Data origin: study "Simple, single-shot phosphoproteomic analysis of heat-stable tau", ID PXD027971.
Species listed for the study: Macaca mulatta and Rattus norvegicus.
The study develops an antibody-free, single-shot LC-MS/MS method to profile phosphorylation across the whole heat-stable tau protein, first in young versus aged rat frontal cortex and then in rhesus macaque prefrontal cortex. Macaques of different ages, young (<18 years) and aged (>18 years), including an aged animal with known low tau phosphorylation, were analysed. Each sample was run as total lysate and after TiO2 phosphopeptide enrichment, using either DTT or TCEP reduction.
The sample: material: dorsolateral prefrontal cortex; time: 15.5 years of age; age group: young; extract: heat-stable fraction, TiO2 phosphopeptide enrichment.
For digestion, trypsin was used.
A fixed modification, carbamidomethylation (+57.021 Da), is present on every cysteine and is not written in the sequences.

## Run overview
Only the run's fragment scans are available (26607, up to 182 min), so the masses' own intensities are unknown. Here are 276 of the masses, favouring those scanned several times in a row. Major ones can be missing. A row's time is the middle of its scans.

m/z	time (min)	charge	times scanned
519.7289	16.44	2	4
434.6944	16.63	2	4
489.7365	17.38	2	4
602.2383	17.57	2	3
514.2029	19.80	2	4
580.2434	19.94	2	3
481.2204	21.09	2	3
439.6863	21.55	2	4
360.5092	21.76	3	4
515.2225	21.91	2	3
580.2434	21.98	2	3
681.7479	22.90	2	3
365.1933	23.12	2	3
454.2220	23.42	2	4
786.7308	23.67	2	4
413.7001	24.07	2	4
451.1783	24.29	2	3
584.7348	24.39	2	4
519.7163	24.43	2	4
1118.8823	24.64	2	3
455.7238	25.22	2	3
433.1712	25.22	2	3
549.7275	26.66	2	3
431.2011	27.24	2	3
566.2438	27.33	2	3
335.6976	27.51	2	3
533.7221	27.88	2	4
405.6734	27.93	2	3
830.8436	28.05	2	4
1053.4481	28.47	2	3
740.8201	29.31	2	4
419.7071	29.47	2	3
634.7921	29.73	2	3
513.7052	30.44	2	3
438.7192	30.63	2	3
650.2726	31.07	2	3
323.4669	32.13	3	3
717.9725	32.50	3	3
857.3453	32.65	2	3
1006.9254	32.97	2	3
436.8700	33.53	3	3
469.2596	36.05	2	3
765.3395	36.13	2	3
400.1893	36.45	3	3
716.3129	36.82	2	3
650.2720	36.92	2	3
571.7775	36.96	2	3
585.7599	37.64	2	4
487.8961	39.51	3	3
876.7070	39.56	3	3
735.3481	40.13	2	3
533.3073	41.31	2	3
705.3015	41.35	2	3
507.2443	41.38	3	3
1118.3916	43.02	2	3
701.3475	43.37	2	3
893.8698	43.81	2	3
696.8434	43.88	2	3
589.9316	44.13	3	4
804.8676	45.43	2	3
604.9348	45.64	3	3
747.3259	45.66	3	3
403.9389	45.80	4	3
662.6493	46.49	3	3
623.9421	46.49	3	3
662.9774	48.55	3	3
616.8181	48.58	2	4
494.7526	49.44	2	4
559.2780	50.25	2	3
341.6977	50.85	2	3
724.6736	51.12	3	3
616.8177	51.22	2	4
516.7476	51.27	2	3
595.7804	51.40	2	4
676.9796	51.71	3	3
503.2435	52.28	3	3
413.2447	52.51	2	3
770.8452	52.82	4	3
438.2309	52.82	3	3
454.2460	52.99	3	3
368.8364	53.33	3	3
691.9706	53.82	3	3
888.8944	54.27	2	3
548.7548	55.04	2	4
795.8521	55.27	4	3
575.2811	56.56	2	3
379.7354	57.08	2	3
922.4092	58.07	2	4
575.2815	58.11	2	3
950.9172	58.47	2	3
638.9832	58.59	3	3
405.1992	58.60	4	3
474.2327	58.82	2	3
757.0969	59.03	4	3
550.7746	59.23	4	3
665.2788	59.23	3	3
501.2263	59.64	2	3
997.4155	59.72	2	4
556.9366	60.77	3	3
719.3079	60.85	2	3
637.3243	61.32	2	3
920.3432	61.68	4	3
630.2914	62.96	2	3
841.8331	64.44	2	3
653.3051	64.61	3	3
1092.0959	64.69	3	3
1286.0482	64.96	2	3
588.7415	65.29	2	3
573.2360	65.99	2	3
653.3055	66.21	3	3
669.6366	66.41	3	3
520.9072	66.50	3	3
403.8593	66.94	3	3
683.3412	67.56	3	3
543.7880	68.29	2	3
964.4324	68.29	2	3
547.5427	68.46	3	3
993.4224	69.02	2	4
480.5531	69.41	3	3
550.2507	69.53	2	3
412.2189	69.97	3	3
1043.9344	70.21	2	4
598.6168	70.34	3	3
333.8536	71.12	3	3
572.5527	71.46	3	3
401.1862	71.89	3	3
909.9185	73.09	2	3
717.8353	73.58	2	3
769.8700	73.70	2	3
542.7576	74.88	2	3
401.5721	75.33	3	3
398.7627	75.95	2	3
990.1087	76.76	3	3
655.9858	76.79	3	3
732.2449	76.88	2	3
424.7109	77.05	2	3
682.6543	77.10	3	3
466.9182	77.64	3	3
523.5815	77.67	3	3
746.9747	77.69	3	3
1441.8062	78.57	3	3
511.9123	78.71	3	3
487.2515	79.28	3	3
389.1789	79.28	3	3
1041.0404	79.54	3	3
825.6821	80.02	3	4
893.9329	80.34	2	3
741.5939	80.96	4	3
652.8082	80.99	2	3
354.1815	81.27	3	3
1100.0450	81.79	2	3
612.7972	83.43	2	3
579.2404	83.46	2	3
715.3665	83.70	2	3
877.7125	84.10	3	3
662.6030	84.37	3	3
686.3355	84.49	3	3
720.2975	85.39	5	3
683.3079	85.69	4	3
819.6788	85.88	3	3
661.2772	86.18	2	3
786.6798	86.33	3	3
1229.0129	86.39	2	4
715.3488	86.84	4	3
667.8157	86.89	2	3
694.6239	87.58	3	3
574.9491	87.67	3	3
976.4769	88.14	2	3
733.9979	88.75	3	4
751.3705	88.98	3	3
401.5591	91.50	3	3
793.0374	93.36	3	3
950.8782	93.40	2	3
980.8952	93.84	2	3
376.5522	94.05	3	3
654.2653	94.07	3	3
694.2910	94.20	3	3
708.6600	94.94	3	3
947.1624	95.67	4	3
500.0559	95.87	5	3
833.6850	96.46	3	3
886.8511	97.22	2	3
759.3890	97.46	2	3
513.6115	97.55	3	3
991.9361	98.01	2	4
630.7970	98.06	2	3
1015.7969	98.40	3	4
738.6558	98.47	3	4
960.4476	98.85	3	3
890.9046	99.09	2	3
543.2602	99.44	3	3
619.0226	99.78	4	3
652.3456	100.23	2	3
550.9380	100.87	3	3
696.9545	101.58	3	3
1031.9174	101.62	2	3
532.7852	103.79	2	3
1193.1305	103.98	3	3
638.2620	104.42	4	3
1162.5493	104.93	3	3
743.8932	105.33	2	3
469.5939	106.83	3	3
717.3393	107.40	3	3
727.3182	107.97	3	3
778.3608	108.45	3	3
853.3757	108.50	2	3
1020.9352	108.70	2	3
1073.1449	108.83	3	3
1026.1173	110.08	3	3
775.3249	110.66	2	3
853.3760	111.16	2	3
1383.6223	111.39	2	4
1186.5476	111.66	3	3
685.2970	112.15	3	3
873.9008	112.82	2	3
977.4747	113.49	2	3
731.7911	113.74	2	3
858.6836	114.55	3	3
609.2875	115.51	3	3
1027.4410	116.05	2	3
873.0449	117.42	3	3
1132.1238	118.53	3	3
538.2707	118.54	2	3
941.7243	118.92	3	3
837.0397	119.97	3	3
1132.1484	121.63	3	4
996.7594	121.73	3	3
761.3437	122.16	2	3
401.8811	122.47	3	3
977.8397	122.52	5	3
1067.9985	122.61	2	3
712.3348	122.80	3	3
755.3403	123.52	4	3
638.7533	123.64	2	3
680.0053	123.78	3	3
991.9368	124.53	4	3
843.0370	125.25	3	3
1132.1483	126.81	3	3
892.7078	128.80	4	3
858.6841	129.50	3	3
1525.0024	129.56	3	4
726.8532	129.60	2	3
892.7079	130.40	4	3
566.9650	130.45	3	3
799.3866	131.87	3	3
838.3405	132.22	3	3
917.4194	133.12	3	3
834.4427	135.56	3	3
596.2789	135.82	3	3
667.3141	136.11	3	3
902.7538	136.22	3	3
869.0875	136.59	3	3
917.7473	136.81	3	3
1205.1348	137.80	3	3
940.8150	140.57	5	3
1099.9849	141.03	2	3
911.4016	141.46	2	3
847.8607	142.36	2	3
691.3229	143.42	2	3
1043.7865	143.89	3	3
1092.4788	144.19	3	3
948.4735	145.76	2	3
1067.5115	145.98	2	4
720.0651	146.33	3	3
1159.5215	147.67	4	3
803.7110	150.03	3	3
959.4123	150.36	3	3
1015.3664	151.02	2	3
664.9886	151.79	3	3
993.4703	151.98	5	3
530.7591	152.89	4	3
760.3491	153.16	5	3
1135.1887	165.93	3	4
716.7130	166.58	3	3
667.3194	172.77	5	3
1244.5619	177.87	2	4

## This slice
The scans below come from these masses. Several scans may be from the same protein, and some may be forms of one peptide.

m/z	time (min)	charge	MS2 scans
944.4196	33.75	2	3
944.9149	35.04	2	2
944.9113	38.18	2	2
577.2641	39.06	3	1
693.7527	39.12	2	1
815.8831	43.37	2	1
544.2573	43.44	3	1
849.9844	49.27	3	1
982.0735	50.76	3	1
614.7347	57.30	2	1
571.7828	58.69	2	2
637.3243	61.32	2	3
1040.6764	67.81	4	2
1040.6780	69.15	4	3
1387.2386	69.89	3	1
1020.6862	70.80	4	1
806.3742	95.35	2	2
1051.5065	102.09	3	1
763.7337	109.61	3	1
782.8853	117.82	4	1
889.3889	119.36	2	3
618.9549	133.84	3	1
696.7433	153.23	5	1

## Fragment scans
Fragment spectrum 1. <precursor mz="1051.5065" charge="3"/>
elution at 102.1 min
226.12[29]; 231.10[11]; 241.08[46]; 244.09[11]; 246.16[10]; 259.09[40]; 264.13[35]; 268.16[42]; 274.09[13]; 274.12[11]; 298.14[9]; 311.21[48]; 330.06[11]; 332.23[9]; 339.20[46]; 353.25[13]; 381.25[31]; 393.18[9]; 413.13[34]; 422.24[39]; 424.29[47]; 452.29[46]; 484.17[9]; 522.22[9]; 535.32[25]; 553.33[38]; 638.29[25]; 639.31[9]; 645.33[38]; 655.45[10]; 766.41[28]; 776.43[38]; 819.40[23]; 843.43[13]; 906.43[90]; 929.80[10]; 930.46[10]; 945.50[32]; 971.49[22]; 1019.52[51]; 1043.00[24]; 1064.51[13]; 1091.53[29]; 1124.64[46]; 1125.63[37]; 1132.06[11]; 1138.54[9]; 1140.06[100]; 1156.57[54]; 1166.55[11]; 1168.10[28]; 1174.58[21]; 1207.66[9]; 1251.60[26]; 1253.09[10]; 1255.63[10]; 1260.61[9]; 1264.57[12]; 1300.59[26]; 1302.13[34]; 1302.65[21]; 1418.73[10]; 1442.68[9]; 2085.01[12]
Peak annotations:
| m/z | ion |
|---|---|
| 645.33 | y6 |
| 819.40 | y8 |
| 906.43 | y9 |
| 1019.52 | y10 |
| 1156.57 | y11 |
| 1255.63 | y12 |
| 2085.01 | y19 |
| 1043.00 | y19(2+) |
| 1091.53 | y20(2+) |
| 1140.06 | y21(2+) |
| 1300.59 | y24(2+) |
| 226.12 | b3 |
| 339.20 | b4 |
| 452.29 | b5 |
| 553.33 | b6 |
| 1174.58 | y22-H3PO4(2+) |
| 1251.60 | y24-H3PO4(2+) |
| 1302.13 | y25-H3PO4(2+) |
| 535.32 | b6-H2O |
| 776.43 | b9-H3PO4 |
| 311.21 | a4 |
| 424.29 | a5 |
| 268.16 | internal-PGL |
| 381.25 | internal-PGLI |
Best hit: APGLITPGS[+79.9663]PPPAQQNQYVHISSSPQSTGR
P(correct): 90%
Other possibilities: n/a
From: Ataxin 1 (ATXN1, A0A5F7ZE11)

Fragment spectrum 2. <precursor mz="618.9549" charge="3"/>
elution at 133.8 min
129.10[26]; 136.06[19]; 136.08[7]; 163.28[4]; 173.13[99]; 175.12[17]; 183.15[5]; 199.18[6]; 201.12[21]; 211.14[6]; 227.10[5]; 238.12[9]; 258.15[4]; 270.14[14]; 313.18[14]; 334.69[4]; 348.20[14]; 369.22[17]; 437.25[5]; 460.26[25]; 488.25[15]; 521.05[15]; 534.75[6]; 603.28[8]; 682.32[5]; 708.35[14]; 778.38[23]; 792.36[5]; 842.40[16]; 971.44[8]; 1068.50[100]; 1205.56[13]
Peak annotations:
| m/z | ion |
|---|---|
| 842.40 | y7 |
| 971.44 | y8 |
| 1068.50 | y9 |
| 534.75 | y9(2+) |
| 1205.56 | y10 |
| 603.28 | y10(2+) |
| 129.10 | y1-H2O |
| 201.12 | y2-NH3 |
Best hit: KFMDQHPEM[+15.9949]DFSKAK
P(correct): 90%
Other possibilities: n/a
From: Nuclear migration protein nudC (Nudc, Q63525, Rattus norvegicus)

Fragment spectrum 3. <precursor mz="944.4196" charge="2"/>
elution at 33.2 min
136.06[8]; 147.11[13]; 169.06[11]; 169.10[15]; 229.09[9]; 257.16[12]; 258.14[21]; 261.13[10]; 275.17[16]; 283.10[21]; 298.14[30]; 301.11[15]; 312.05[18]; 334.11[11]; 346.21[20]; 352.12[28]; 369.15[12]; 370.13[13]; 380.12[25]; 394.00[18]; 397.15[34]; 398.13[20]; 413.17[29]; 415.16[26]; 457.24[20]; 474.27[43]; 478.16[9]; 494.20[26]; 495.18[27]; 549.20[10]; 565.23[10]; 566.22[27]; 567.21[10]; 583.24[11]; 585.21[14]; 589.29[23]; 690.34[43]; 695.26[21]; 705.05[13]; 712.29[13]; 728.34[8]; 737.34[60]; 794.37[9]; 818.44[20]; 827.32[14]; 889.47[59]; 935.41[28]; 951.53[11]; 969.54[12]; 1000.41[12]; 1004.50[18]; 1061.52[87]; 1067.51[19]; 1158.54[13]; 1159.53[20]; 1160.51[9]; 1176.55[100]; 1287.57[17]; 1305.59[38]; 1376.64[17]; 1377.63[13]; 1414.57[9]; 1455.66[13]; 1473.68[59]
Peak annotations:
| m/z | ion |
|---|---|
| 147.11 | y1 |
| 275.17 | y2 |
| 346.21 | y3 |
| 474.27 | y4 |
| 589.29 | y5 |
| 690.34 | y6 |
| 818.44 | y7 |
| 889.47 | y8 |
| 1004.50 | y9 |
| 1061.52 | y10 |
| 1176.55 | y11 |
| 1305.59 | y12 |
| 1473.68 | y14 |
| 737.34 | y14(2+) |
| 794.37 | y15(2+) |
| 301.11 | b3 |
| 415.16 | b4 |
| 583.24 | b6 |
| 712.29 | b7 |
| 827.32 | b8 |
| 1414.57 | b14 |
| 257.16 | y2-H2O |
| 258.14 | y2-NH3 |
| 457.24 | y4-NH3 |
| 1158.54 | y11-H2O |
| 1159.53 | y11-NH3 |
| 1287.57 | y12-H2O |
| 1455.66 | y14-H2O |
| 728.34 | y14-H2O(2+) |
| 169.06 | b2-H2O |
| 283.10 | b3-H2O |
| 397.15 | b4-H2O |
| 398.13 | b4-NH3 |
| 494.20 | b5-H2O |
| 495.18 | b5-NH3 |
| 565.23 | b6-H2O |
| 566.22 | b6-NH3 |
| 695.26 | b7-NH3 |
| 935.41 | prec-H2O(2+) |
| 169.10 | internal-PA |
| 229.09 | internal-NN |
| 298.14 | internal-PAE |
| 413.17 | internal-PAED |
| 585.21 | internal-PAEDGD |
Best hit: DANNPAEDGDAKTDQAQK
P(correct): 99%
Other possibilities: n/a
From: Non-histone chromosomal protein HMG-17 (Hmgn2, P18437, Rattus norvegicus)

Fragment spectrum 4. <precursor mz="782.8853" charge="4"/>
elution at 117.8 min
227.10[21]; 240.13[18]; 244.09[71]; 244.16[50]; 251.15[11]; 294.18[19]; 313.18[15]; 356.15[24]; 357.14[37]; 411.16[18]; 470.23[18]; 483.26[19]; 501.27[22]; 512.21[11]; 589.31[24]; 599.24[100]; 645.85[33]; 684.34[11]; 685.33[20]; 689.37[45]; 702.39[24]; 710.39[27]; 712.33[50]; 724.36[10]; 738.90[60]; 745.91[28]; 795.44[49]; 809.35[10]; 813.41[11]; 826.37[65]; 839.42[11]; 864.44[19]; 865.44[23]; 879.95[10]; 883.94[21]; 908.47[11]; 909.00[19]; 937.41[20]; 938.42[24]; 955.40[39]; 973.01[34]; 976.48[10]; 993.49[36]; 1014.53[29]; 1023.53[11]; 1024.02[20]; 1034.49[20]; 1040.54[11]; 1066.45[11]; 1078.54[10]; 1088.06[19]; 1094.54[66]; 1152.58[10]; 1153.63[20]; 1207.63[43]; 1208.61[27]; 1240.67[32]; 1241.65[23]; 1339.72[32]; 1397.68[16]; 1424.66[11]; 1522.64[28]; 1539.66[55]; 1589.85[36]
Peak annotations:
| m/z | ion |
|---|---|
| 244.16 | y2 |
| 411.16 | y3 |
| 512.21 | y4 |
| 599.24 | y5 |
| 712.33 | y6 |
| 826.37 | y7 |
| 955.40 | y8 |
| 1539.66 | y13 |
| 1240.67 | b12 |
| 1339.72 | b13 |
| 738.90 | b14(2+) |
| 1589.85 | b15 |
| 795.44 | b15(2+) |
| 908.47 | b17(2+) |
| 973.01 | b18(2+) |
| 1023.53 | b19(2+) |
| 313.18 | y3-H3PO4 |
| 501.27 | y5-H3PO4 |
| 809.35 | y7-NH3 |
| 937.41 | y8-H2O |
| 1066.45 | y9-NH3 |
| 1522.64 | y13-NH3 |
| 1014.53 | b19-H2O(2+) |
| 1078.54 | b20-H2O(2+) |
| 227.10 | internal-PE |
| 244.09 | internal-EN |
| 251.15 | internal-HI |
| 356.15 | internal-PEE |
| 1024.02 | b19(2+) 13C |
Best hit: VSIQSRPGSSQLVHIPEETQENISTS[+79.9663]PK
P(correct): 98%
Other possibilities: n/a
From: Phospholipid phosphatase-related protein type 4 (EGK_01000, G7MI48)

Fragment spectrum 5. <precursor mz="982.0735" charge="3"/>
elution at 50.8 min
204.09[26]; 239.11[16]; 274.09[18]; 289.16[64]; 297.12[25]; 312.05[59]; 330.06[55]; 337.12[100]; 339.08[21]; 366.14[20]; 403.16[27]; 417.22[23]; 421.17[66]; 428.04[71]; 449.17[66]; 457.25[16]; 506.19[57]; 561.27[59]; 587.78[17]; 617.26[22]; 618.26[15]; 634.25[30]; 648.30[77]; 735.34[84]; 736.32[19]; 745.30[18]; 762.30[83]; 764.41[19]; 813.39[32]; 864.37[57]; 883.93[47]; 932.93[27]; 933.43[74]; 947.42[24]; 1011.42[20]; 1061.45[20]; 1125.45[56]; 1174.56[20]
Peak annotations:
| m/z | ion |
|---|---|
| 289.16 | y3 |
| 417.22 | y4 |
| 561.27 | y6 |
| 648.30 | y7 |
| 735.34 | y8 |
| 864.37 | y9 |
| 1011.42 | y10 |
| 1125.45 | y11 |
| 449.17 | b4 |
| 506.19 | b5 |
| 634.25 | b6 |
| 762.30 | b7 |
| 1061.45 | y11-CH4SO |
| 618.26 | y12-H2O(2+) |
| 421.17 | a4 |
| 617.26 | internal-PYNNQ |
Best hit: [-17.0265]-QSSYGQQPYNNQGQQQNM[+15.9949]ESSGSQGGR
P(correct): 90%
Other possibilities: n/a
From: RNA-binding protein 56 (EGK_08418, G7NH25)

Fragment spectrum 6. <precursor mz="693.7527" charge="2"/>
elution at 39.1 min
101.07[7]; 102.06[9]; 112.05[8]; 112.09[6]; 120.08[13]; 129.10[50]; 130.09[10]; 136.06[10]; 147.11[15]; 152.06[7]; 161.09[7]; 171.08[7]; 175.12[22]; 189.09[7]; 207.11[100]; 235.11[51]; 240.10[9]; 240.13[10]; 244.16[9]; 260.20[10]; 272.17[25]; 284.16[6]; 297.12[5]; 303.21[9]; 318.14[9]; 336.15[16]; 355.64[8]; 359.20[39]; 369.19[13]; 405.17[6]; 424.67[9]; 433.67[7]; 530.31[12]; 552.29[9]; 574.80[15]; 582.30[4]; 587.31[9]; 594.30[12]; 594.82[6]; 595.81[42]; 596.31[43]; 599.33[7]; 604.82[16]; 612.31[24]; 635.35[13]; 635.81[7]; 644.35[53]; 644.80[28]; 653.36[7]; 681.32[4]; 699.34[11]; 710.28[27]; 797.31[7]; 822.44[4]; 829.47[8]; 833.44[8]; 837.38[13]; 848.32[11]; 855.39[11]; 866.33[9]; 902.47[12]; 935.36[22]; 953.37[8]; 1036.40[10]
Peak annotations:
| m/z | ion |
|---|---|
| 175.12 | y1 |
| 359.20 | y3 |
| 710.28 | y6 |
| 355.64 | y6(2+) |
| 797.31 | y7 |
| 235.11 | b2 |
| 336.15 | b3 |
| 612.31 | y6-H3PO4 |
| 699.34 | y7-H3PO4 |
| 866.33 | y8-H3PO4 |
| 433.67 | y8-H3PO4(2+) |
| 953.37 | y9-H3PO4 |
| 318.14 | b3-H2O |
| 405.17 | b4-H2O |
| 207.11 | a2 |
| 112.09 | immonium R-NH3 |
| 120.08 | immonium F |
Best hit: SFTSS[+79.9663]SPSS[+79.9663]PSR
P(correct): 75%
Other possibilities: SFTS[+79.9663]SSPSS[+79.9663]PSR [10%]; SFTSS[+79.9663]SPS[+79.9663]SPSR [10%]
Positional isomers that this scan does not fully resolve.
From: Sorbin and SH3 domain containing 2 (SORBS2, F6S7N6)

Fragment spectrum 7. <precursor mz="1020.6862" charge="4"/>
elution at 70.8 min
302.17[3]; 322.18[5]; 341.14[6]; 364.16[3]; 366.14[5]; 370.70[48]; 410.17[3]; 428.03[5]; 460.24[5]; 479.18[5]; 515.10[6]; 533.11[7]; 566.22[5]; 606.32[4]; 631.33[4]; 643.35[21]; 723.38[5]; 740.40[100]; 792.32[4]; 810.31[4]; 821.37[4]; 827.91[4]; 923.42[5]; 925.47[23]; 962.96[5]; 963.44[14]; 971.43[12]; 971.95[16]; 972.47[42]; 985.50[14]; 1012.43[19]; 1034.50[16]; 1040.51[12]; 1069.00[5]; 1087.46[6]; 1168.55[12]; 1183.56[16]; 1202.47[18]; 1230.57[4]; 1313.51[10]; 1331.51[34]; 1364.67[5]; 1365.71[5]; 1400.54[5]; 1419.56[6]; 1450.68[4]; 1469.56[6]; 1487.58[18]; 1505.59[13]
Peak annotations:
| m/z | ion |
|---|---|
| 643.35 | y6 |
| 322.18 | y6(2+) |
| 740.40 | y7 |
| 370.70 | y7(2+) |
| 925.47 | y9 |
| 1040.51 | y10 |
| 1168.55 | y11 |
| 1364.67 | y13 |
| 1034.50 | y19(2+) |
| 1087.46 | b9 |
| 1202.47 | b10 |
| 1331.51 | b11 |
| 1505.59 | b13 |
| 723.38 | y7-NH3 |
| 985.50 | y19-H3PO4(2+) |
| 1069.00 | y20-H3PO4(2+) |
| 1313.51 | b11-H2O |
| 1400.54 | b12-H2O |
| 1487.58 | b13-H2O |
| 341.14 | internal-PQD |
Best hit: EEVDEDRDVDESSPQDS[+79.9663]PPSRVS[+79.9663]PVQDGQPPQTAAR
P(correct): 70%
Other possibilities: EEVDEDRDVDESSPQDS[+79.9663]PPS[+79.9663]RVSPVQDGQPPQTAAR [15%]; another sequence or form [15%]
Positional isomers that this scan does not fully resolve.
From: Microtubule-associated protein (MAPT, F6R387)

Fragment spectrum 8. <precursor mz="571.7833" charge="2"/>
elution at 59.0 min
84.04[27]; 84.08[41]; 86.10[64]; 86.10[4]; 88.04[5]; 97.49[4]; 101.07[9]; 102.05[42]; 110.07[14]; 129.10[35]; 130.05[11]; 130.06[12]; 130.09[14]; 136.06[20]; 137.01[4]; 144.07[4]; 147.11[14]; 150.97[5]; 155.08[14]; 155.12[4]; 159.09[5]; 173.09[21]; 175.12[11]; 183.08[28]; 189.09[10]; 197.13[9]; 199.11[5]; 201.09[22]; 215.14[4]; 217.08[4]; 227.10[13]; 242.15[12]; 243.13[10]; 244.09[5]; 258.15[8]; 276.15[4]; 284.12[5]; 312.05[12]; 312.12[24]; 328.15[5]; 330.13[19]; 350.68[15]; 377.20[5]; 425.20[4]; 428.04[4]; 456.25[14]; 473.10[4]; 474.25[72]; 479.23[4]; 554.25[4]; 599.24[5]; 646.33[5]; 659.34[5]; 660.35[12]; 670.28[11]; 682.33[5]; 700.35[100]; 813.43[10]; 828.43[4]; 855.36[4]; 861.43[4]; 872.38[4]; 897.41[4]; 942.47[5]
Peak annotations:
| m/z | ion |
|---|---|
| 147.11 | y1 |
| 276.15 | y2 |
| 377.20 | y3 |
| 474.25 | y4 |
| 700.35 | y6 |
| 350.68 | y6(2+) |
| 813.43 | y7 |
| 942.47 | y8 |
| 201.09 | b2 |
| 330.13 | b3 |
| 129.10 | y1-H2O |
| 130.09 | y1-NH3 |
| 258.15 | y2-H2O |
| 456.25 | y4-H2O |
| 183.08 | b2-H2O |
| 312.12 | b3-H2O |
| 425.20 | b4-H2O |
| 102.05 | a1 |
| 173.09 | a2 |
| 199.11 | internal-PT |
| 215.14 | internal-EL-CO |
| 227.10 | internal-PE |
| 243.13 | internal-EL |
| 328.15 | internal-EPT |
| 554.25 | internal-PEPTE |
| 84.04 | immonium E-H2O |
| 84.08 | immonium K-NH3 |
| 86.10 | immonium L/I |
Best hit: EAELPEPTEK
P(correct): 99%
Other possibilities: n/a
From: Microtubule-associated protein (MAPT, F6R387)

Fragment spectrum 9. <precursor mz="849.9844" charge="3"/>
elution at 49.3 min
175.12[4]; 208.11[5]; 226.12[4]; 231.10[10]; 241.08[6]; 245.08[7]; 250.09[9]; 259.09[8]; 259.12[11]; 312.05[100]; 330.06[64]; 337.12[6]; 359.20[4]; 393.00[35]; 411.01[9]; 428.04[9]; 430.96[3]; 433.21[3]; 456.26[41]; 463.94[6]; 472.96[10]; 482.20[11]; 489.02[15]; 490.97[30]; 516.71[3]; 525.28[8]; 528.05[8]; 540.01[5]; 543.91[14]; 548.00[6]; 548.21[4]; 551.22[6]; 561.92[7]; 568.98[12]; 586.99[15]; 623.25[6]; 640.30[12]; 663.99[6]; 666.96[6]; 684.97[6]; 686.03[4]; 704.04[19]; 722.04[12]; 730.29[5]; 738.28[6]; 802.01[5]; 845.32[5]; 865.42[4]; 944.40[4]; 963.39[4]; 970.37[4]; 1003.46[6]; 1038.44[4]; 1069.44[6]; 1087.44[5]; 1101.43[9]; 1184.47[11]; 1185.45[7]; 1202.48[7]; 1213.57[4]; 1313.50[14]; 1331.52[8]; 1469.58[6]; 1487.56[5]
Peak annotations:
| m/z | ion |
|---|---|
| 175.12 | y1 |
| 359.20 | y3 |
| 456.26 | y4 |
| 623.25 | y5 |
| 738.28 | y6 |
| 963.39 | y8 |
| 482.20 | y8(2+) |
| 259.09 | b2 |
| 1202.48 | b10 |
| 1331.52 | b11 |
| 525.28 | y5-H3PO4 |
| 640.30 | y6-H3PO4 |
| 865.42 | y8-H3PO4 |
| 433.21 | y8-H3PO4(2+) |
| 516.71 | y9-H3PO4(2+) |
| 241.08 | b2-H2O |
| 970.37 | b8-H2O |
| 1069.44 | b9-H2O |
| 1184.47 | b10-H2O |
| 1185.45 | b10-NH3 |
| 1313.50 | b11-H2O |
| 231.10 | a2 |
Best hit: EEVDEDRDVDESS[+79.9663]PQDS[+79.9663]PPSR
P(correct): 95%
Other possibilities: n/a
From: Microtubule-associated protein (MAPT, F6R387)

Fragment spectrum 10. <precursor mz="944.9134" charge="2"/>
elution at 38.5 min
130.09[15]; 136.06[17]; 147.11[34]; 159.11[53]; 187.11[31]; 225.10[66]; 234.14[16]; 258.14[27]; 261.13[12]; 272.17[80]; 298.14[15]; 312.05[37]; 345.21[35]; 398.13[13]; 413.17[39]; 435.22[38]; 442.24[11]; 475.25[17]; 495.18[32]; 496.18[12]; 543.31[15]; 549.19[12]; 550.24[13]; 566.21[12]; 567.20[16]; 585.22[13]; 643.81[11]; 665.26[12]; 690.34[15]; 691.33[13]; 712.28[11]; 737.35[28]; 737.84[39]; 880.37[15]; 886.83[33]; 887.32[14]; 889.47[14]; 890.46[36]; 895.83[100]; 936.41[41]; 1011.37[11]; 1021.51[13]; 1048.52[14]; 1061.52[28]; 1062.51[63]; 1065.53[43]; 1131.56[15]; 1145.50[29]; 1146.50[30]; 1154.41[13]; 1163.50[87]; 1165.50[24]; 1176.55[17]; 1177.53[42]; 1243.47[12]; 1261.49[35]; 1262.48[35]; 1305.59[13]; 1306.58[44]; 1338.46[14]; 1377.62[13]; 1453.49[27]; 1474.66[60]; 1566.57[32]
Compared with scan 3, the neutral mass is about 0.99 Da heavier. Shared peaks include scan 3's y1. Shifted by that mass: scan 3's y4 to 475.25, y6 to 691.33, y8 to 890.46, y10 to 1062.51, y11 to 1177.53.
Peak annotations:
| m/z | ion |
|---|---|
| 147.11 | y1 |
| 475.25 | y4 |
| 691.33 | y6 |
| 890.46 | y8 |
| 1062.51 | y10 |
| 1177.53 | y11 |
| 1306.58 | y12 |
| 1377.62 | y13 |
| 1474.66 | y14 |
| 737.84 | y14(2+) |
| 130.09 | y1-NH3 |
| 258.14 | y2-H2O |
| 398.13 | b4-NH3 |
| 495.18 | b5-NH3 |
| 936.41 | prec-NH3(2+) |
| 298.14 | internal-PAE |
| 413.17 | internal-PAED |
| 585.22 | internal-PAEDGD |
Best hit: DANNPAEDGDAKTDQAQ[+0.9840]K
P(correct): 65%
Other possibilities: DANNPAEDGDAKTDQ[+0.9840]AQK [35%]
Positional isomers that this scan does not fully resolve.
From: Non-histone chromosomal protein HMG-17 (Hmgn2, P18437, Rattus norvegicus)

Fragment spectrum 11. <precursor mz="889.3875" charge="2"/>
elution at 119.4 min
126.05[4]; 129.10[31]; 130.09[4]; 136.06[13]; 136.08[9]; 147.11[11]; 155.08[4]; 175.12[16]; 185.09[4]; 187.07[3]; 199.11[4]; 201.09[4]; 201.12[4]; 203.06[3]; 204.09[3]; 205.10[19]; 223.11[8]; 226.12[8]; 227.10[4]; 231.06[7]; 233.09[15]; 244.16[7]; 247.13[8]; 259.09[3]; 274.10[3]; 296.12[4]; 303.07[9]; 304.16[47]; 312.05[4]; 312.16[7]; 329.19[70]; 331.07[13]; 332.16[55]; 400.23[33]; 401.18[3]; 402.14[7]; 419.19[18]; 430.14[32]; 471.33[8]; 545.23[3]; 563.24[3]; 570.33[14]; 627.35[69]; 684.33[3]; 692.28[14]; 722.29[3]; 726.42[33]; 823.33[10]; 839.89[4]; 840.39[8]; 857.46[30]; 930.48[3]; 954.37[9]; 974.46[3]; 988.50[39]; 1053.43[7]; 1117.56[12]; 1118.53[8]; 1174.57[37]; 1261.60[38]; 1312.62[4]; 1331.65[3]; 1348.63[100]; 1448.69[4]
Peak annotations:
| m/z | ion |
|---|---|
| 175.12 | y1 |
| 329.19 | y3 |
| 400.23 | y4 |
| 570.33 | y6 |
| 627.35 | y7 |
| 726.42 | y8 |
| 857.46 | y9 |
| 988.50 | y10 |
| 1117.56 | y11 |
| 1174.57 | y12 |
| 1261.60 | y13 |
| 1348.63 | y14 |
| 331.07 | b2 |
| 430.14 | b3 |
| 312.16 | y3-NH3 |
| 233.09 | b2-H3PO4 |
| 332.16 | b3-H3PO4 |
| 419.19 | b4-H3PO4 |
| 563.24 | b6-H3PO4 |
| 692.28 | b7-H3PO4 |
| 823.33 | b8-H3PO4 |
| 954.37 | b9-H3PO4 |
| 1053.43 | b10-H3PO4 |
| 303.07 | a2 |
| 402.14 | a3 |
| 840.39 | prec-H3PO4(2+) |
| 155.08 | internal-PG |
| 187.07 | internal-GE |
| 226.12 | internal-APG |
| 274.10 | internal-SGE |
| 136.08 | immonium Y |
Best hit: S[+79.9663]YVSSGEMMVGGLAPGR
P(correct): 99%
Other possibilities: n/a
From: Glial fibrillary acidic protein (GFAP, I2CYJ9)

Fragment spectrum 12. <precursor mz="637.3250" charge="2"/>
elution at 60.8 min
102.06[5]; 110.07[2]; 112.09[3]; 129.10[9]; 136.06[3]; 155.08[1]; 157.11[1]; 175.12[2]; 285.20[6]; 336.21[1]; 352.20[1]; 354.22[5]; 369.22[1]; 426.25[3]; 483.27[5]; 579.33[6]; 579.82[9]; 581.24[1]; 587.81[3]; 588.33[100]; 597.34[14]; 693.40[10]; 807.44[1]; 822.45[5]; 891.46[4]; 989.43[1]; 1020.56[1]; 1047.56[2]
Peak annotations:
| m/z | ion |
|---|---|
| 175.12 | y1 |
| 369.22 | y3 |
| 426.25 | y4 |
| 693.40 | y7 |
| 822.45 | y8 |
| 989.43 | y9 |
| 285.20 | b2 |
| 581.24 | b4 |
| 157.11 | y1-H2O |
| 352.20 | y3-NH3 |
| 891.46 | y9-H3PO4 |
| 354.22 | b3-H3PO4 |
| 483.27 | b4-H3PO4 |
| 807.44 | b8-H3PO4 |
| 588.33 | prec-H3PO4(2+) |
| 155.08 | internal-GP |
| 102.06 | immonium E |
| 112.09 | immonium R-NH3 |
Best hit: RKS[+79.9663]EPAVGPPR
P(correct): 99%
Other possibilities: n/a
From: Sorbin and SH3 domain containing 2 (SORBS2, F6S7N6)

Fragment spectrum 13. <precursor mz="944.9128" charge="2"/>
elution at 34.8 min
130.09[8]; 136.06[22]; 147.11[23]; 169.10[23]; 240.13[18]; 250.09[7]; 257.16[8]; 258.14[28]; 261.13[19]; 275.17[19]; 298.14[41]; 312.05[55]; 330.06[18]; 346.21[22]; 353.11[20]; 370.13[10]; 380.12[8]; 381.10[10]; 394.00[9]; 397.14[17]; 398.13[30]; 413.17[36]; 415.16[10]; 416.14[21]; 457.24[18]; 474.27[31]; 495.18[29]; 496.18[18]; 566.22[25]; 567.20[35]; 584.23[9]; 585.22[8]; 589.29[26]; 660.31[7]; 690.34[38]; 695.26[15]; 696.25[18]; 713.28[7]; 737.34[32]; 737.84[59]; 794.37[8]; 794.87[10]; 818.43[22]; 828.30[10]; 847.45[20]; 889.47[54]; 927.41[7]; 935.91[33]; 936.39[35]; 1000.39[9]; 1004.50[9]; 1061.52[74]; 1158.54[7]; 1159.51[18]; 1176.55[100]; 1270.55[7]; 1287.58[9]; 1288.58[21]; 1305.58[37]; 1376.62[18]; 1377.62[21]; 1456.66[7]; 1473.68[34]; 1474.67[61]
Relative to scan 3, the neutral mass is about 0.99 Da heavier. Shared peaks include scan 3's y8, y9, y10, y11, y12, y14, y14(2+) and y15(2+). Moved by the same mass: scan 3's b4 to 416.14, b6 to 584.23, b7 to 713.28, b8 to 828.30.
Peak annotations:
| m/z | ion |
|---|---|
| 147.11 | y1 |
| 275.17 | y2 |
| 346.21 | y3 |
| 474.27 | y4 |
| 589.29 | y5 |
| 690.34 | y6 |
| 818.43 | y7 |
| 889.47 | y8 |
| 1004.50 | y9 |
| 1061.52 | y10 |
| 1176.55 | y11 |
| 1305.58 | y12 |
| 1376.62 | y13 |
| 1473.68 | y14 |
| 737.34 | y14(2+) |
| 794.37 | y15(2+) |
| 416.14 | b4 |
| 584.23 | b6 |
| 713.28 | b7 |
| 828.30 | b8 |
| 130.09 | y1-NH3 |
| 257.16 | y2-H2O |
| 258.14 | y2-NH3 |
| 457.24 | y4-NH3 |
| 1158.54 | y11-H2O |
| 1159.51 | y11-NH3 |
| 1287.58 | y12-H2O |
| 1456.66 | y14-NH3 |
| 398.13 | b4-H2O |
| 495.18 | b5-H2O |
| 566.22 | b6-H2O |
| 567.20 | b6-NH3 |
| 695.26 | b7-H2O |
| 696.25 | b7-NH3 |
| 935.91 | prec-H2O(2+) |
| 936.39 | prec-NH3(2+) |
| 169.10 | internal-PA |
| 298.14 | internal-PAE |
| 413.17 | internal-PAED |
| 794.87 | y15(2+) 13C |
| 1377.62 | y13 13C |
Best hit: DAN[+0.9840]NPAEDGDAKTDQAQK
P(correct): 75%
Other possibilities: DANN[+0.9840]PAEDGDAKTDQAQK [15%]
Positional isomers that this scan does not fully resolve.
From: Non-histone chromosomal protein HMG-17 (Hmgn2, P18437, Rattus norvegicus)

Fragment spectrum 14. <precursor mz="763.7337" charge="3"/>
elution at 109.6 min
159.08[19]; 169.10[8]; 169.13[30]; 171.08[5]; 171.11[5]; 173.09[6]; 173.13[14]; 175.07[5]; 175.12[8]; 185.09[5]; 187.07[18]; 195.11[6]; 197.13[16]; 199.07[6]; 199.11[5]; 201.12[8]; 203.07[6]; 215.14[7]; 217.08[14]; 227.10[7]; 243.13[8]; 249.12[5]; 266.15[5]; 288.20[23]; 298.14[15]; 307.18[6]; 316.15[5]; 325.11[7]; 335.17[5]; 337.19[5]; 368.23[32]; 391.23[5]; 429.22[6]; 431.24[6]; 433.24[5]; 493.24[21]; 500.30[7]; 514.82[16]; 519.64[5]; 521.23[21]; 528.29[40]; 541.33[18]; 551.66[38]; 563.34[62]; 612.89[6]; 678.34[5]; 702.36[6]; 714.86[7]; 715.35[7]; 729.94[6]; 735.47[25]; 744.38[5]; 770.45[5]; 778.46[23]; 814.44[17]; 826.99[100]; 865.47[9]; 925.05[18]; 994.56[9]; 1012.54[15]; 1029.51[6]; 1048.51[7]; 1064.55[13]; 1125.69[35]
Peak annotations:
| m/z | ion |
|---|---|
| 175.12 | y1 |
| 735.47 | y6 |
| 368.23 | y6(2+) |
| 514.82 | y9(2+) |
| 1125.69 | y10 |
| 563.34 | y10(2+) |
| 612.89 | y11(2+) |
| 729.94 | y13(2+) |
| 778.46 | y14(2+) |
| 826.99 | y15(2+) |
| 925.05 | y17(2+) |
| 187.07 | b2 |
| 159.08 | a2 |
| 169.13 | internal-PV-CO |
| 195.11 | internal-PP |
| 197.13 | internal-PV |
| 391.23 | internal-PVPP |
| 429.22 | internal-PPPH |
| 431.24 | internal-PPHV |
| 528.29 | internal-PPPHV |
Best hit: DASS[+79.9663]PVPPPHVPPPVPPLRPR
P(correct): 85%
Other possibilities: DAS[+79.9663]SPVPPPHVPPPVPPLRPR [10%]
Positional isomers that this scan does not fully resolve.
From: Sorbin and SH3 domain containing 2 (SORBS2, F6S7N6)

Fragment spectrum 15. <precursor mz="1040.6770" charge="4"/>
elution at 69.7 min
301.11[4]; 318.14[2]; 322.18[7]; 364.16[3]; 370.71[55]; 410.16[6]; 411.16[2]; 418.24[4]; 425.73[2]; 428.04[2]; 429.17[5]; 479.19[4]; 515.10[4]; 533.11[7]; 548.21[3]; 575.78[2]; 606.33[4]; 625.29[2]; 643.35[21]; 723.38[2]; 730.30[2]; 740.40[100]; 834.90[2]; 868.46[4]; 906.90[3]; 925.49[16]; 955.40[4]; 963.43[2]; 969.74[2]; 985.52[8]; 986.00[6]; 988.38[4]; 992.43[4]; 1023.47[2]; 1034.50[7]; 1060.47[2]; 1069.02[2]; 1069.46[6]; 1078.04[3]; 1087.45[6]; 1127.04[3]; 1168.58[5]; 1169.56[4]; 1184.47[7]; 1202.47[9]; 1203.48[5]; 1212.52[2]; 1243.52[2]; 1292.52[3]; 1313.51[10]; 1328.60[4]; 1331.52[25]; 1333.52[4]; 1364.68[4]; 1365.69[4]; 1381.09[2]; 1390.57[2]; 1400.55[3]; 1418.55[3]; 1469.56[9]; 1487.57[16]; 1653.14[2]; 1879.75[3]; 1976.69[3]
Peak annotations:
| m/z | ion |
|---|---|
| 418.24 | y4 |
| 643.35 | y6 |
| 322.18 | y6(2+) |
| 740.40 | y7 |
| 370.71 | y7(2+) |
| 868.46 | y8 |
| 925.49 | y9 |
| 1364.68 | y13 |
| 1034.50 | y19(2+) |
| 988.38 | b8 |
| 1087.45 | b9 |
| 1202.47 | b10 |
| 1331.52 | b11 |
| 1418.55 | b12 |
| 723.38 | y7-NH3 |
| 425.73 | y8-H2O(2+) |
| 1023.47 | y10-NH3 |
| 575.78 | y11-H2O(2+) |
| 985.52 | y19-H3PO4(2+) |
| 1069.02 | y20-H3PO4(2+) |
| 1184.47 | b10-H2O |
| 1313.51 | b11-H2O |
| 1400.55 | b12-H2O |
| 1487.57 | b13-H3PO4 |
| 1390.57 | a12 |
| 301.11 | internal-QDG |
| 429.17 | internal-QDGQ |
| 1365.69 | y13 13C |
Best hit: EEVDEDRDVDESS[+79.9663]PQDS[+79.9663]PPSRVS[+79.9663]PVQDGQPPQTAAR
P(correct): 70%
Other possibilities: EEVDEDRDVDESS[+79.9663]PQDS[+79.9663]PPS[+79.9663]RVSPVQDGQPPQTAAR [15%]; another sequence or form [15%]
Positional isomers that this scan does not fully resolve.
From: Microtubule-associated protein (MAPT, F6R387)

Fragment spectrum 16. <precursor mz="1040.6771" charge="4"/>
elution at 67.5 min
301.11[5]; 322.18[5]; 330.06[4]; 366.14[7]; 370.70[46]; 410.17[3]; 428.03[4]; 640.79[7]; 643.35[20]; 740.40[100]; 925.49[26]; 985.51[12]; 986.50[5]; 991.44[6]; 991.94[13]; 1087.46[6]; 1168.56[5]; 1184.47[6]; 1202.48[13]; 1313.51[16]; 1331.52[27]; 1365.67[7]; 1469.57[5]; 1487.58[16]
Peak annotations:
| m/z | ion |
|---|---|
| 643.35 | y6 |
| 322.18 | y6(2+) |
| 740.40 | y7 |
| 370.70 | y7(2+) |
| 925.49 | y9 |
| 1168.56 | y11 |
| 1087.46 | b9 |
| 1202.48 | b10 |
| 1331.52 | b11 |
| 985.51 | y19-H3PO4(2+) |
| 1184.47 | b10-H2O |
| 1313.51 | b11-H2O |
| 1487.58 | b13-H3PO4 |
| 301.11 | internal-QDG |
Best hit: EEVDEDRDVDESS[+79.9663]PQDS[+79.9663]PPSRVS[+79.9663]PVQDGQPPQTAAR
P(correct): 60%
Other possibilities: EEVDEDRDVDESS[+79.9663]PQDS[+79.9663]PPS[+79.9663]RVSPVQDGQPPQTAAR [10%]; EEVDEDRDVDES[+79.9663]SPQDS[+79.9663]PPSRVS[+79.9663]PVQDGQPPQTAAR [10%]; another sequence or form [20%]
Positional isomers that this scan does not fully resolve.
From: Microtubule-associated protein (MAPT, F6R387), if the peptide is right

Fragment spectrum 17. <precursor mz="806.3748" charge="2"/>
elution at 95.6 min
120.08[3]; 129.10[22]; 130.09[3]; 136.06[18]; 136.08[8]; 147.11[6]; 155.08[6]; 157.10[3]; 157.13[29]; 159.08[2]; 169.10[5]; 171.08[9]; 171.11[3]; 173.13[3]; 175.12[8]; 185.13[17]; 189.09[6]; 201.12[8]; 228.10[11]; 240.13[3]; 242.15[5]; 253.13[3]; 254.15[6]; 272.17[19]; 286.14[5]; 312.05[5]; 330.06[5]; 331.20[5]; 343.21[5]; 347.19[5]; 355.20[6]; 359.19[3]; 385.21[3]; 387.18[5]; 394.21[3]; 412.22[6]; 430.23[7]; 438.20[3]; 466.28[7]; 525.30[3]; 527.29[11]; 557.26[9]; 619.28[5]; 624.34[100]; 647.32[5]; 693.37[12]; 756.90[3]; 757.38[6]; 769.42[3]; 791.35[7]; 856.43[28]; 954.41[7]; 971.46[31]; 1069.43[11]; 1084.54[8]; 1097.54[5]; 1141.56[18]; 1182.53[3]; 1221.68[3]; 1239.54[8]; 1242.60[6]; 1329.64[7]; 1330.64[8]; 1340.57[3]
Peak annotations:
| m/z | ion |
|---|---|
| 175.12 | y1 |
| 272.17 | y2 |
| 343.21 | y3 |
| 527.29 | y5 |
| 624.34 | y6 |
| 791.35 | y7 |
| 954.41 | y8 |
| 1069.43 | y9 |
| 1239.54 | y11 |
| 185.13 | b2 |
| 430.23 | b5 |
| 1182.53 | b11 |
| 1340.57 | b13 |
| 693.37 | y7-H3PO4 |
| 347.19 | y7-H3PO4(2+) |
| 856.43 | y8-H3PO4 |
| 971.46 | y9-H3PO4 |
| 1141.56 | y11-H3PO4 |
| 1329.64 | y13-H3PO4 |
| 254.15 | b3-H2O |
| 355.20 | b4-H2O |
| 412.22 | b5-H2O |
| 525.30 | b6-H2O |
| 1084.54 | b11-H3PO4 |
| 1242.60 | b13-H3PO4 |
| 157.13 | a2 |
| 757.38 | prec-H3PO4(2+) |
| 159.08 | internal-TG |
| 169.10 | internal-AP |
| 171.08 | internal-ST-H2O |
| 171.11 | internal-GL |
| 173.13 | internal-LS-CO |
| 189.09 | internal-ST |
| 201.12 | internal-LS |
| 286.14 | internal-GLD |
| 359.19 | internal-LSTG |
| 387.18 | internal-TGLD |
| 136.08 | immonium Y |
| 1330.64 | y13-H3PO4 13C |
Best hit: ALSTGLDYS[+79.9663]PPSAPR
P(correct): 99%
Other possibilities: n/a
From: Ataxin 1 (ATXN1, A0A5F7ZE11)

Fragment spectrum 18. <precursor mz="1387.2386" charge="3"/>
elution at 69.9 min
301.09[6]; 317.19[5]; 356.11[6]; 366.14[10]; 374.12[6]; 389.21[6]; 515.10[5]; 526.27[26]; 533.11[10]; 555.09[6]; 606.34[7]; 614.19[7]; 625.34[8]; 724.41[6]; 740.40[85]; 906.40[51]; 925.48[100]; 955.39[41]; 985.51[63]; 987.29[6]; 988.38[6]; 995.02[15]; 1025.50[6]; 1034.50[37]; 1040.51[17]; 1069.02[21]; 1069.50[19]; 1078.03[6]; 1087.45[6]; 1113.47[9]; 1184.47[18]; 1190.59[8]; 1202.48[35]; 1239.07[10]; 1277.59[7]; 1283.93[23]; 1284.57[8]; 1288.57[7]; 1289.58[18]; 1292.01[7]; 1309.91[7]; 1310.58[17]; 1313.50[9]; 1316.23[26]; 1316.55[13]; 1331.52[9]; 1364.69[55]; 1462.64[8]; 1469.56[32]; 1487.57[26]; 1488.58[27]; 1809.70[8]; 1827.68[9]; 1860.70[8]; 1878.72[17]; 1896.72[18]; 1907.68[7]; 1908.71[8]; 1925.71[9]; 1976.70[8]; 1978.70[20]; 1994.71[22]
Peak annotations:
| m/z | ion |
|---|---|
| 317.19 | y3 |
| 740.40 | y7 |
| 925.48 | y9 |
| 1040.51 | y10 |
| 1364.69 | y13 |
| 1034.50 | y19(2+) |
| 988.38 | b8 |
| 1087.45 | b9 |
| 1202.48 | b10 |
| 1331.52 | b11 |
| 1925.71 | b16 |
| 625.34 | y6-H2O |
| 985.51 | y19-H3PO4(2+) |
| 1025.50 | y19-H2O(2+) |
| 1069.02 | y20-H3PO4(2+) |
| 1239.07 | y23-H3PO4(2+) |
| 1184.47 | b10-H2O |
| 1313.50 | b11-H2O |
| 1487.57 | b13-H3PO4 |
| 1827.68 | b16-H3PO4 |
| 1907.68 | b16-H2O |
| 1994.71 | b17-H3PO4 |
| 1488.58 | b13-H3PO4 13C |
Best hit: EEVDEDRDVDESS[+79.9663]PQDS[+79.9663]PPSRVS[+79.9663]PVQDGQPPQTAAR
P(correct): 70%
Other possibilities: EEVDEDRDVDESS[+79.9663]PQDS[+79.9663]PPS[+79.9663]RVSPVQDGQPPQTAAR [10%]; EEVDEDRDVDES[+79.9663]SPQDS[+79.9663]PPSRVS[+79.9663]PVQDGQPPQTAAR [10%]
Positional isomers that this scan does not fully resolve.
From: Microtubule-associated protein (MAPT, F6R387)

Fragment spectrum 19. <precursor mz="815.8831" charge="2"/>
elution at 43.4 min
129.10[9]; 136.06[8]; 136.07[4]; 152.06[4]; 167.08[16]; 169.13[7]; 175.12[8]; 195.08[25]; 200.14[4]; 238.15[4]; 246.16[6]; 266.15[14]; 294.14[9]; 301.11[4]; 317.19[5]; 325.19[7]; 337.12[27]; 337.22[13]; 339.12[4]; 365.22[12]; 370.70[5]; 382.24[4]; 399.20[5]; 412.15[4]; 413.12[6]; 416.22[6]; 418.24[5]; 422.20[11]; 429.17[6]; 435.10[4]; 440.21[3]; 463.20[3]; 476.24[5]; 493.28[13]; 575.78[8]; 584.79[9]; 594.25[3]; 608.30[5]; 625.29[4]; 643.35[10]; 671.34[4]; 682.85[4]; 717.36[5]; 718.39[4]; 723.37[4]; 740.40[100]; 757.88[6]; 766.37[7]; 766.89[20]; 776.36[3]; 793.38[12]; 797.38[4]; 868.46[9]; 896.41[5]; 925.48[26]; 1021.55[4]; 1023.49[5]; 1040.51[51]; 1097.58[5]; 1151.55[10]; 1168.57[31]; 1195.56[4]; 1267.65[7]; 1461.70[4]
Peak annotations:
| m/z | ion |
|---|---|
| 175.12 | y1 |
| 246.16 | y2 |
| 317.19 | y3 |
| 418.24 | y4 |
| 643.35 | y6 |
| 740.40 | y7 |
| 370.70 | y7(2+) |
| 868.46 | y8 |
| 925.48 | y9 |
| 1040.51 | y10 |
| 1168.57 | y11 |
| 584.79 | y11(2+) |
| 1267.65 | y12 |
| 682.85 | y13(2+) |
| 463.20 | b4 |
| 723.37 | y7-NH3 |
| 1023.49 | y10-NH3 |
| 1151.55 | y11-NH3 |
| 575.78 | y11-H2O(2+) |
| 717.36 | y14-H3PO4(2+) |
| 266.15 | b3-H3PO4 |
| 365.22 | b4-H3PO4 |
| 493.28 | b5-H3PO4 |
| 608.30 | b6-H3PO4 |
| 793.38 | b8-H3PO4 |
| 766.89 | prec-H3PO4(2+) |
| 301.11 | internal-QDG |
| 325.19 | internal-PVQ |
| 429.17 | internal-QDGQ |
| 440.21 | internal-PVQD |
| 625.29 | internal-PVQDGQ |
Best hit: VS[+79.9663]PVQDGQPPQTAAR
P(correct): 99%
Other possibilities: n/a
From: Microtubule-associated protein (MAPT, F6R387)

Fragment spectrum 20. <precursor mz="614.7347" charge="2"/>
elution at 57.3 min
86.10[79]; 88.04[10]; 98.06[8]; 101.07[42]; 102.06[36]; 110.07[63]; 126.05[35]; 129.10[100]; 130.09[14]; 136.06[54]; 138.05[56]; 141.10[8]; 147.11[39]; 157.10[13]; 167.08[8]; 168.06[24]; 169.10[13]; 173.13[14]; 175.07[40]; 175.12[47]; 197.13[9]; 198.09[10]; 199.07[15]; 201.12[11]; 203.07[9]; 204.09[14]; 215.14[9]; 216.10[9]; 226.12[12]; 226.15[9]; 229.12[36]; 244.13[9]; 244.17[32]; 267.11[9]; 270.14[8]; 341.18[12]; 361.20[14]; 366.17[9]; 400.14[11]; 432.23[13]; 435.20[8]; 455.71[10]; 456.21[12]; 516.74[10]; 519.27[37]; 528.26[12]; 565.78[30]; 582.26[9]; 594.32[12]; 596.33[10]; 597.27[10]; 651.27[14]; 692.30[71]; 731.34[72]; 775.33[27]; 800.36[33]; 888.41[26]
Peak annotations:
| m/z | ion |
|---|---|
| 175.12 | y1 |
| 361.20 | y2 |
| 432.23 | y3 |
| 519.27 | y4 |
| 731.34 | y6 |
| 366.17 | y6(2+) |
| 203.07 | b2 |
| 800.36 | y7-H3PO4 |
| 400.14 | b4-H3PO4 |
| 88.04 | a1 |
| 175.07 | a2 |
| 101.07 | immonium Q |
Best hit: DSQS[+79.9663]PDSAWR
P(correct): 95%
Other possibilities: n/a
From: Sorbin and SH3 domain containing 2 (SORBS2, F6S7N6)

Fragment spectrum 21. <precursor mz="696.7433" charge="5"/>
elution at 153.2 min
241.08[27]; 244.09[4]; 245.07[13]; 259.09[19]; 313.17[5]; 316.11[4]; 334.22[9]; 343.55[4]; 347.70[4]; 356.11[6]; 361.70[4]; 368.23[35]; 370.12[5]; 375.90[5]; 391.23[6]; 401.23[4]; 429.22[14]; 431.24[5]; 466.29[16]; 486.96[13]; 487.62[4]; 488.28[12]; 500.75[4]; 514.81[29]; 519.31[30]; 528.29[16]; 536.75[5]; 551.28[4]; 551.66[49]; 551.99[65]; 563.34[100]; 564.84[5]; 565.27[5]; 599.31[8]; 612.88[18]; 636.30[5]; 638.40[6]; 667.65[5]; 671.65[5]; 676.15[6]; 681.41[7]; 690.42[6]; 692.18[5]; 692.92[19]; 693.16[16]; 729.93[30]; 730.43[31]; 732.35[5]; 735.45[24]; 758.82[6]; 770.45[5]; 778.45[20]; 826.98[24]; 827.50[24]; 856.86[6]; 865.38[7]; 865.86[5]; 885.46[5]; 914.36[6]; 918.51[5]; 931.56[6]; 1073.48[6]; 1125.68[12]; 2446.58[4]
Peak annotations:
| m/z | ion |
|---|---|
| 638.40 | y5 |
| 735.45 | y6 |
| 368.23 | y6(2+) |
| 931.56 | y8 |
| 466.29 | y8(2+) |
| 514.81 | y9(2+) |
| 343.55 | y9(3+) |
| 1125.68 | y10 |
| 563.34 | y10(2+) |
| 375.90 | y10(3+) |
| 612.88 | y11(2+) |
| 681.41 | y12(2+) |
| 729.93 | y13(2+) |
| 486.96 | y13(3+) |
| 778.45 | y14(2+) |
| 519.31 | y14(3+) |
| 826.98 | y15(2+) |
| 551.66 | y15(3+) |
| 391.23 | internal-PVPP |
| 429.22 | internal-PPPH |
| 431.24 | internal-PPHV |
| 488.28 | internal-PVPPP |
| 528.29 | internal-PPPHV |
| 551.99 | y15(3+) 13C |
| 730.43 | y13(2+) 13C |
Best hit: S[+79.9663]HSDNSTNAFKDASSPVPPPHVPPPVPPLRPR at M+2
P(correct): 40%
Other possibilities: SHSDNSTNAFKDASS[+79.9663]PVPPPHVPPPVPPLRPR at M+2 [30%]; SHSDNSTNAFKDAS[+79.9663]SPVPPPHVPPPVPPLRPR at M+2 [10%]; SHS[+79.9663]DNSTNAFKDASSPVPPPHVPPPVPPLRPR at M+2 [10%]; another sequence or form [10%]
Positional isomers that this scan does not fully resolve.
From: Sorbin and SH3 domain containing 2 (SORBS2, F6S7N6)

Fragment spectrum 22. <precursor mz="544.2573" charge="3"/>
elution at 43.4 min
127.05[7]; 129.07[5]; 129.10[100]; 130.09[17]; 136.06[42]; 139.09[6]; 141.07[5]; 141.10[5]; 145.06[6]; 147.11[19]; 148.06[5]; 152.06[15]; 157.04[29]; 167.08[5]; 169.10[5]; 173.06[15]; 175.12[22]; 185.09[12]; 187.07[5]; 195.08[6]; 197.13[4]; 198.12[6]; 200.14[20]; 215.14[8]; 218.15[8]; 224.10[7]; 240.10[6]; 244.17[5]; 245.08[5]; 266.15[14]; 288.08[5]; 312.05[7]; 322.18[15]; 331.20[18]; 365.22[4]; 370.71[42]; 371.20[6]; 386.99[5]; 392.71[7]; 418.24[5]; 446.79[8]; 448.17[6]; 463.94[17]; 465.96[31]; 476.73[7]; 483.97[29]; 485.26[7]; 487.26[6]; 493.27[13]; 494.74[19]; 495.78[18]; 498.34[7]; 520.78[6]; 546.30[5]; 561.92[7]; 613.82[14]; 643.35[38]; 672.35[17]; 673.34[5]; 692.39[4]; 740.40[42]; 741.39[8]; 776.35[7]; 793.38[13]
The same neutral mass as scan 19, at another charge and at about the same time. Recurring here: that scan's y1, y4, y6, y7 and y7(2+).
Peak annotations:
| m/z | ion |
|---|---|
| 175.12 | y1 |
| 418.24 | y4 |
| 546.30 | y5 |
| 643.35 | y6 |
| 322.18 | y6(2+) |
| 740.40 | y7 |
| 370.71 | y7(2+) |
| 169.10 | b2-H3PO4 |
| 266.15 | b3-H3PO4 |
| 365.22 | b4-H3PO4 |
| 493.27 | b5-H3PO4 |
| 793.38 | b8-H3PO4 |
Best hit: VS[+79.9663]PVQDGQPPQTAAR
P(correct): 99%
Other possibilities: n/a
From: Microtubule-associated protein (MAPT, F6R387)

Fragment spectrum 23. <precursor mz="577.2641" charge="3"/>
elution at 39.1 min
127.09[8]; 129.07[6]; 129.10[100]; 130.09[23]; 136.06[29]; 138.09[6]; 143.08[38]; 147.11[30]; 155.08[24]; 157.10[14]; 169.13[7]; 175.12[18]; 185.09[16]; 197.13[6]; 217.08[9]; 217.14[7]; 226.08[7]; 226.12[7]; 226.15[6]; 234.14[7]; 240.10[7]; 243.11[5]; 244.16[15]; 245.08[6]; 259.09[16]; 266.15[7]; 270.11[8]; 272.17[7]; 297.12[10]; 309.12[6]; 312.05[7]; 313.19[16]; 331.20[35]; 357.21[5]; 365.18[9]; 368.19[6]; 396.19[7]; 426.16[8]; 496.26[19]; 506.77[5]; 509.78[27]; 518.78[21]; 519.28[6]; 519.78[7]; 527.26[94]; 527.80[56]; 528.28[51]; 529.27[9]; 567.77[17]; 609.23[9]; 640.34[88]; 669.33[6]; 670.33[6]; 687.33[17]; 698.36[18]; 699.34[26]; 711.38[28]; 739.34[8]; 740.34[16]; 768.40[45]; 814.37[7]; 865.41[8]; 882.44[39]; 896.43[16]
Peak annotations: no ion series assigned
Best hit: no peptide assigned

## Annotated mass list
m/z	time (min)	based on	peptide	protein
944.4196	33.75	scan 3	DANNPAEDGDAKTDQAQK	Hmgn2
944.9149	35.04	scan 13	DAN[+0.9840]NPAEDGDAKTDQAQK (site uncertain)	Hmgn2
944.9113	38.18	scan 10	DANNPAEDGDAKTDQAQ[+0.9840]K (site uncertain)	Hmgn2
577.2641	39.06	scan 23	unknown	-
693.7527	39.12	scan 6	SFTSS[+79.9663]SPSS[+79.9663]PSR (site uncertain)	SORBS2
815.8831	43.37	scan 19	VS[+79.9663]PVQDGQPPQTAAR	MAPT
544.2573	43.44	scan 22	VS[+79.9663]PVQDGQPPQTAAR	MAPT
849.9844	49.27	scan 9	EEVDEDRDVDESS[+79.9663]PQDS[+79.9663]PPSR	MAPT
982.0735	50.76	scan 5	[-17.0265]-QSSYGQQPYNNQGQQQNM[+15.9949]ESSGSQGGR	RNA-binding protein 56 (G7NH25)
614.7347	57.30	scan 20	DSQS[+79.9663]PDSAWR	SORBS2
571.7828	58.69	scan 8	EAELPEPTEK	MAPT
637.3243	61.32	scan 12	RKS[+79.9663]EPAVGPPR	SORBS2
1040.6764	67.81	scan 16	EEVDEDRDVDESS[+79.9663]PQDS[+79.9663]PPSRVS[+79.9663]PVQDGQPPQTAAR (uncertain)	MAPT, if the peptide is right
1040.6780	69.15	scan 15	EEVDEDRDVDESS[+79.9663]PQDS[+79.9663]PPSRVS[+79.9663]PVQDGQPPQTAAR (site uncertain)	MAPT
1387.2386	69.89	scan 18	EEVDEDRDVDESS[+79.9663]PQDS[+79.9663]PPSRVS[+79.9663]PVQDGQPPQTAAR (site uncertain)	MAPT
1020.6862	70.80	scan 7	EEVDEDRDVDESSPQDS[+79.9663]PPSRVS[+79.9663]PVQDGQPPQTAAR (site uncertain)	MAPT
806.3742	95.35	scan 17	ALSTGLDYS[+79.9663]PPSAPR	ATXN1
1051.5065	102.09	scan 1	APGLITPGS[+79.9663]PPPAQQNQYVHISSSPQSTGR	ATXN1
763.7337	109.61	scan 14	DASS[+79.9663]PVPPPHVPPPVPPLRPR (site uncertain)	SORBS2
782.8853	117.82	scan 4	VSIQSRPGSSQLVHIPEETQENISTS[+79.9663]PK	Phospholipid phosphatase-related protein type 4 (G7MI48)
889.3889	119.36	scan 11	S[+79.9663]YVSSGEMMVGGLAPGR	GFAP
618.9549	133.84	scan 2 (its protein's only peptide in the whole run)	KFMDQHPEM[+15.9949]DFSKAK	Nudc (rests on one peptide)
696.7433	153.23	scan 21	S[+79.9663]HSDNSTNAFKDASSPVPPPHVPPPVPPLRPR at M+2 (site uncertain)	SORBS2

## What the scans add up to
- Scans 1 and 17: 2 peptides of Ataxin 1 (ATXN1, A0A5F7ZE11). These scans cover residues 80-94 and 214-243 of its 817 residues.
- Scans 6, 12, 14, 20 and 21: 5 peptides of Sorbin and SH3 domain containing 2 (SORBS2, F6S7N6). These scans cover residues 37-46, 252-283, 357-367 and 394-405 of its 1199 residues.
- Scans 7, 8, 9, 15, 18, 19 and 22: 4 peptides of Microtubule-associated protein (MAPT, F6R387). These scans cover residues 216-251 and 348-357 of its 776 residues. Scan 16 may belong here too.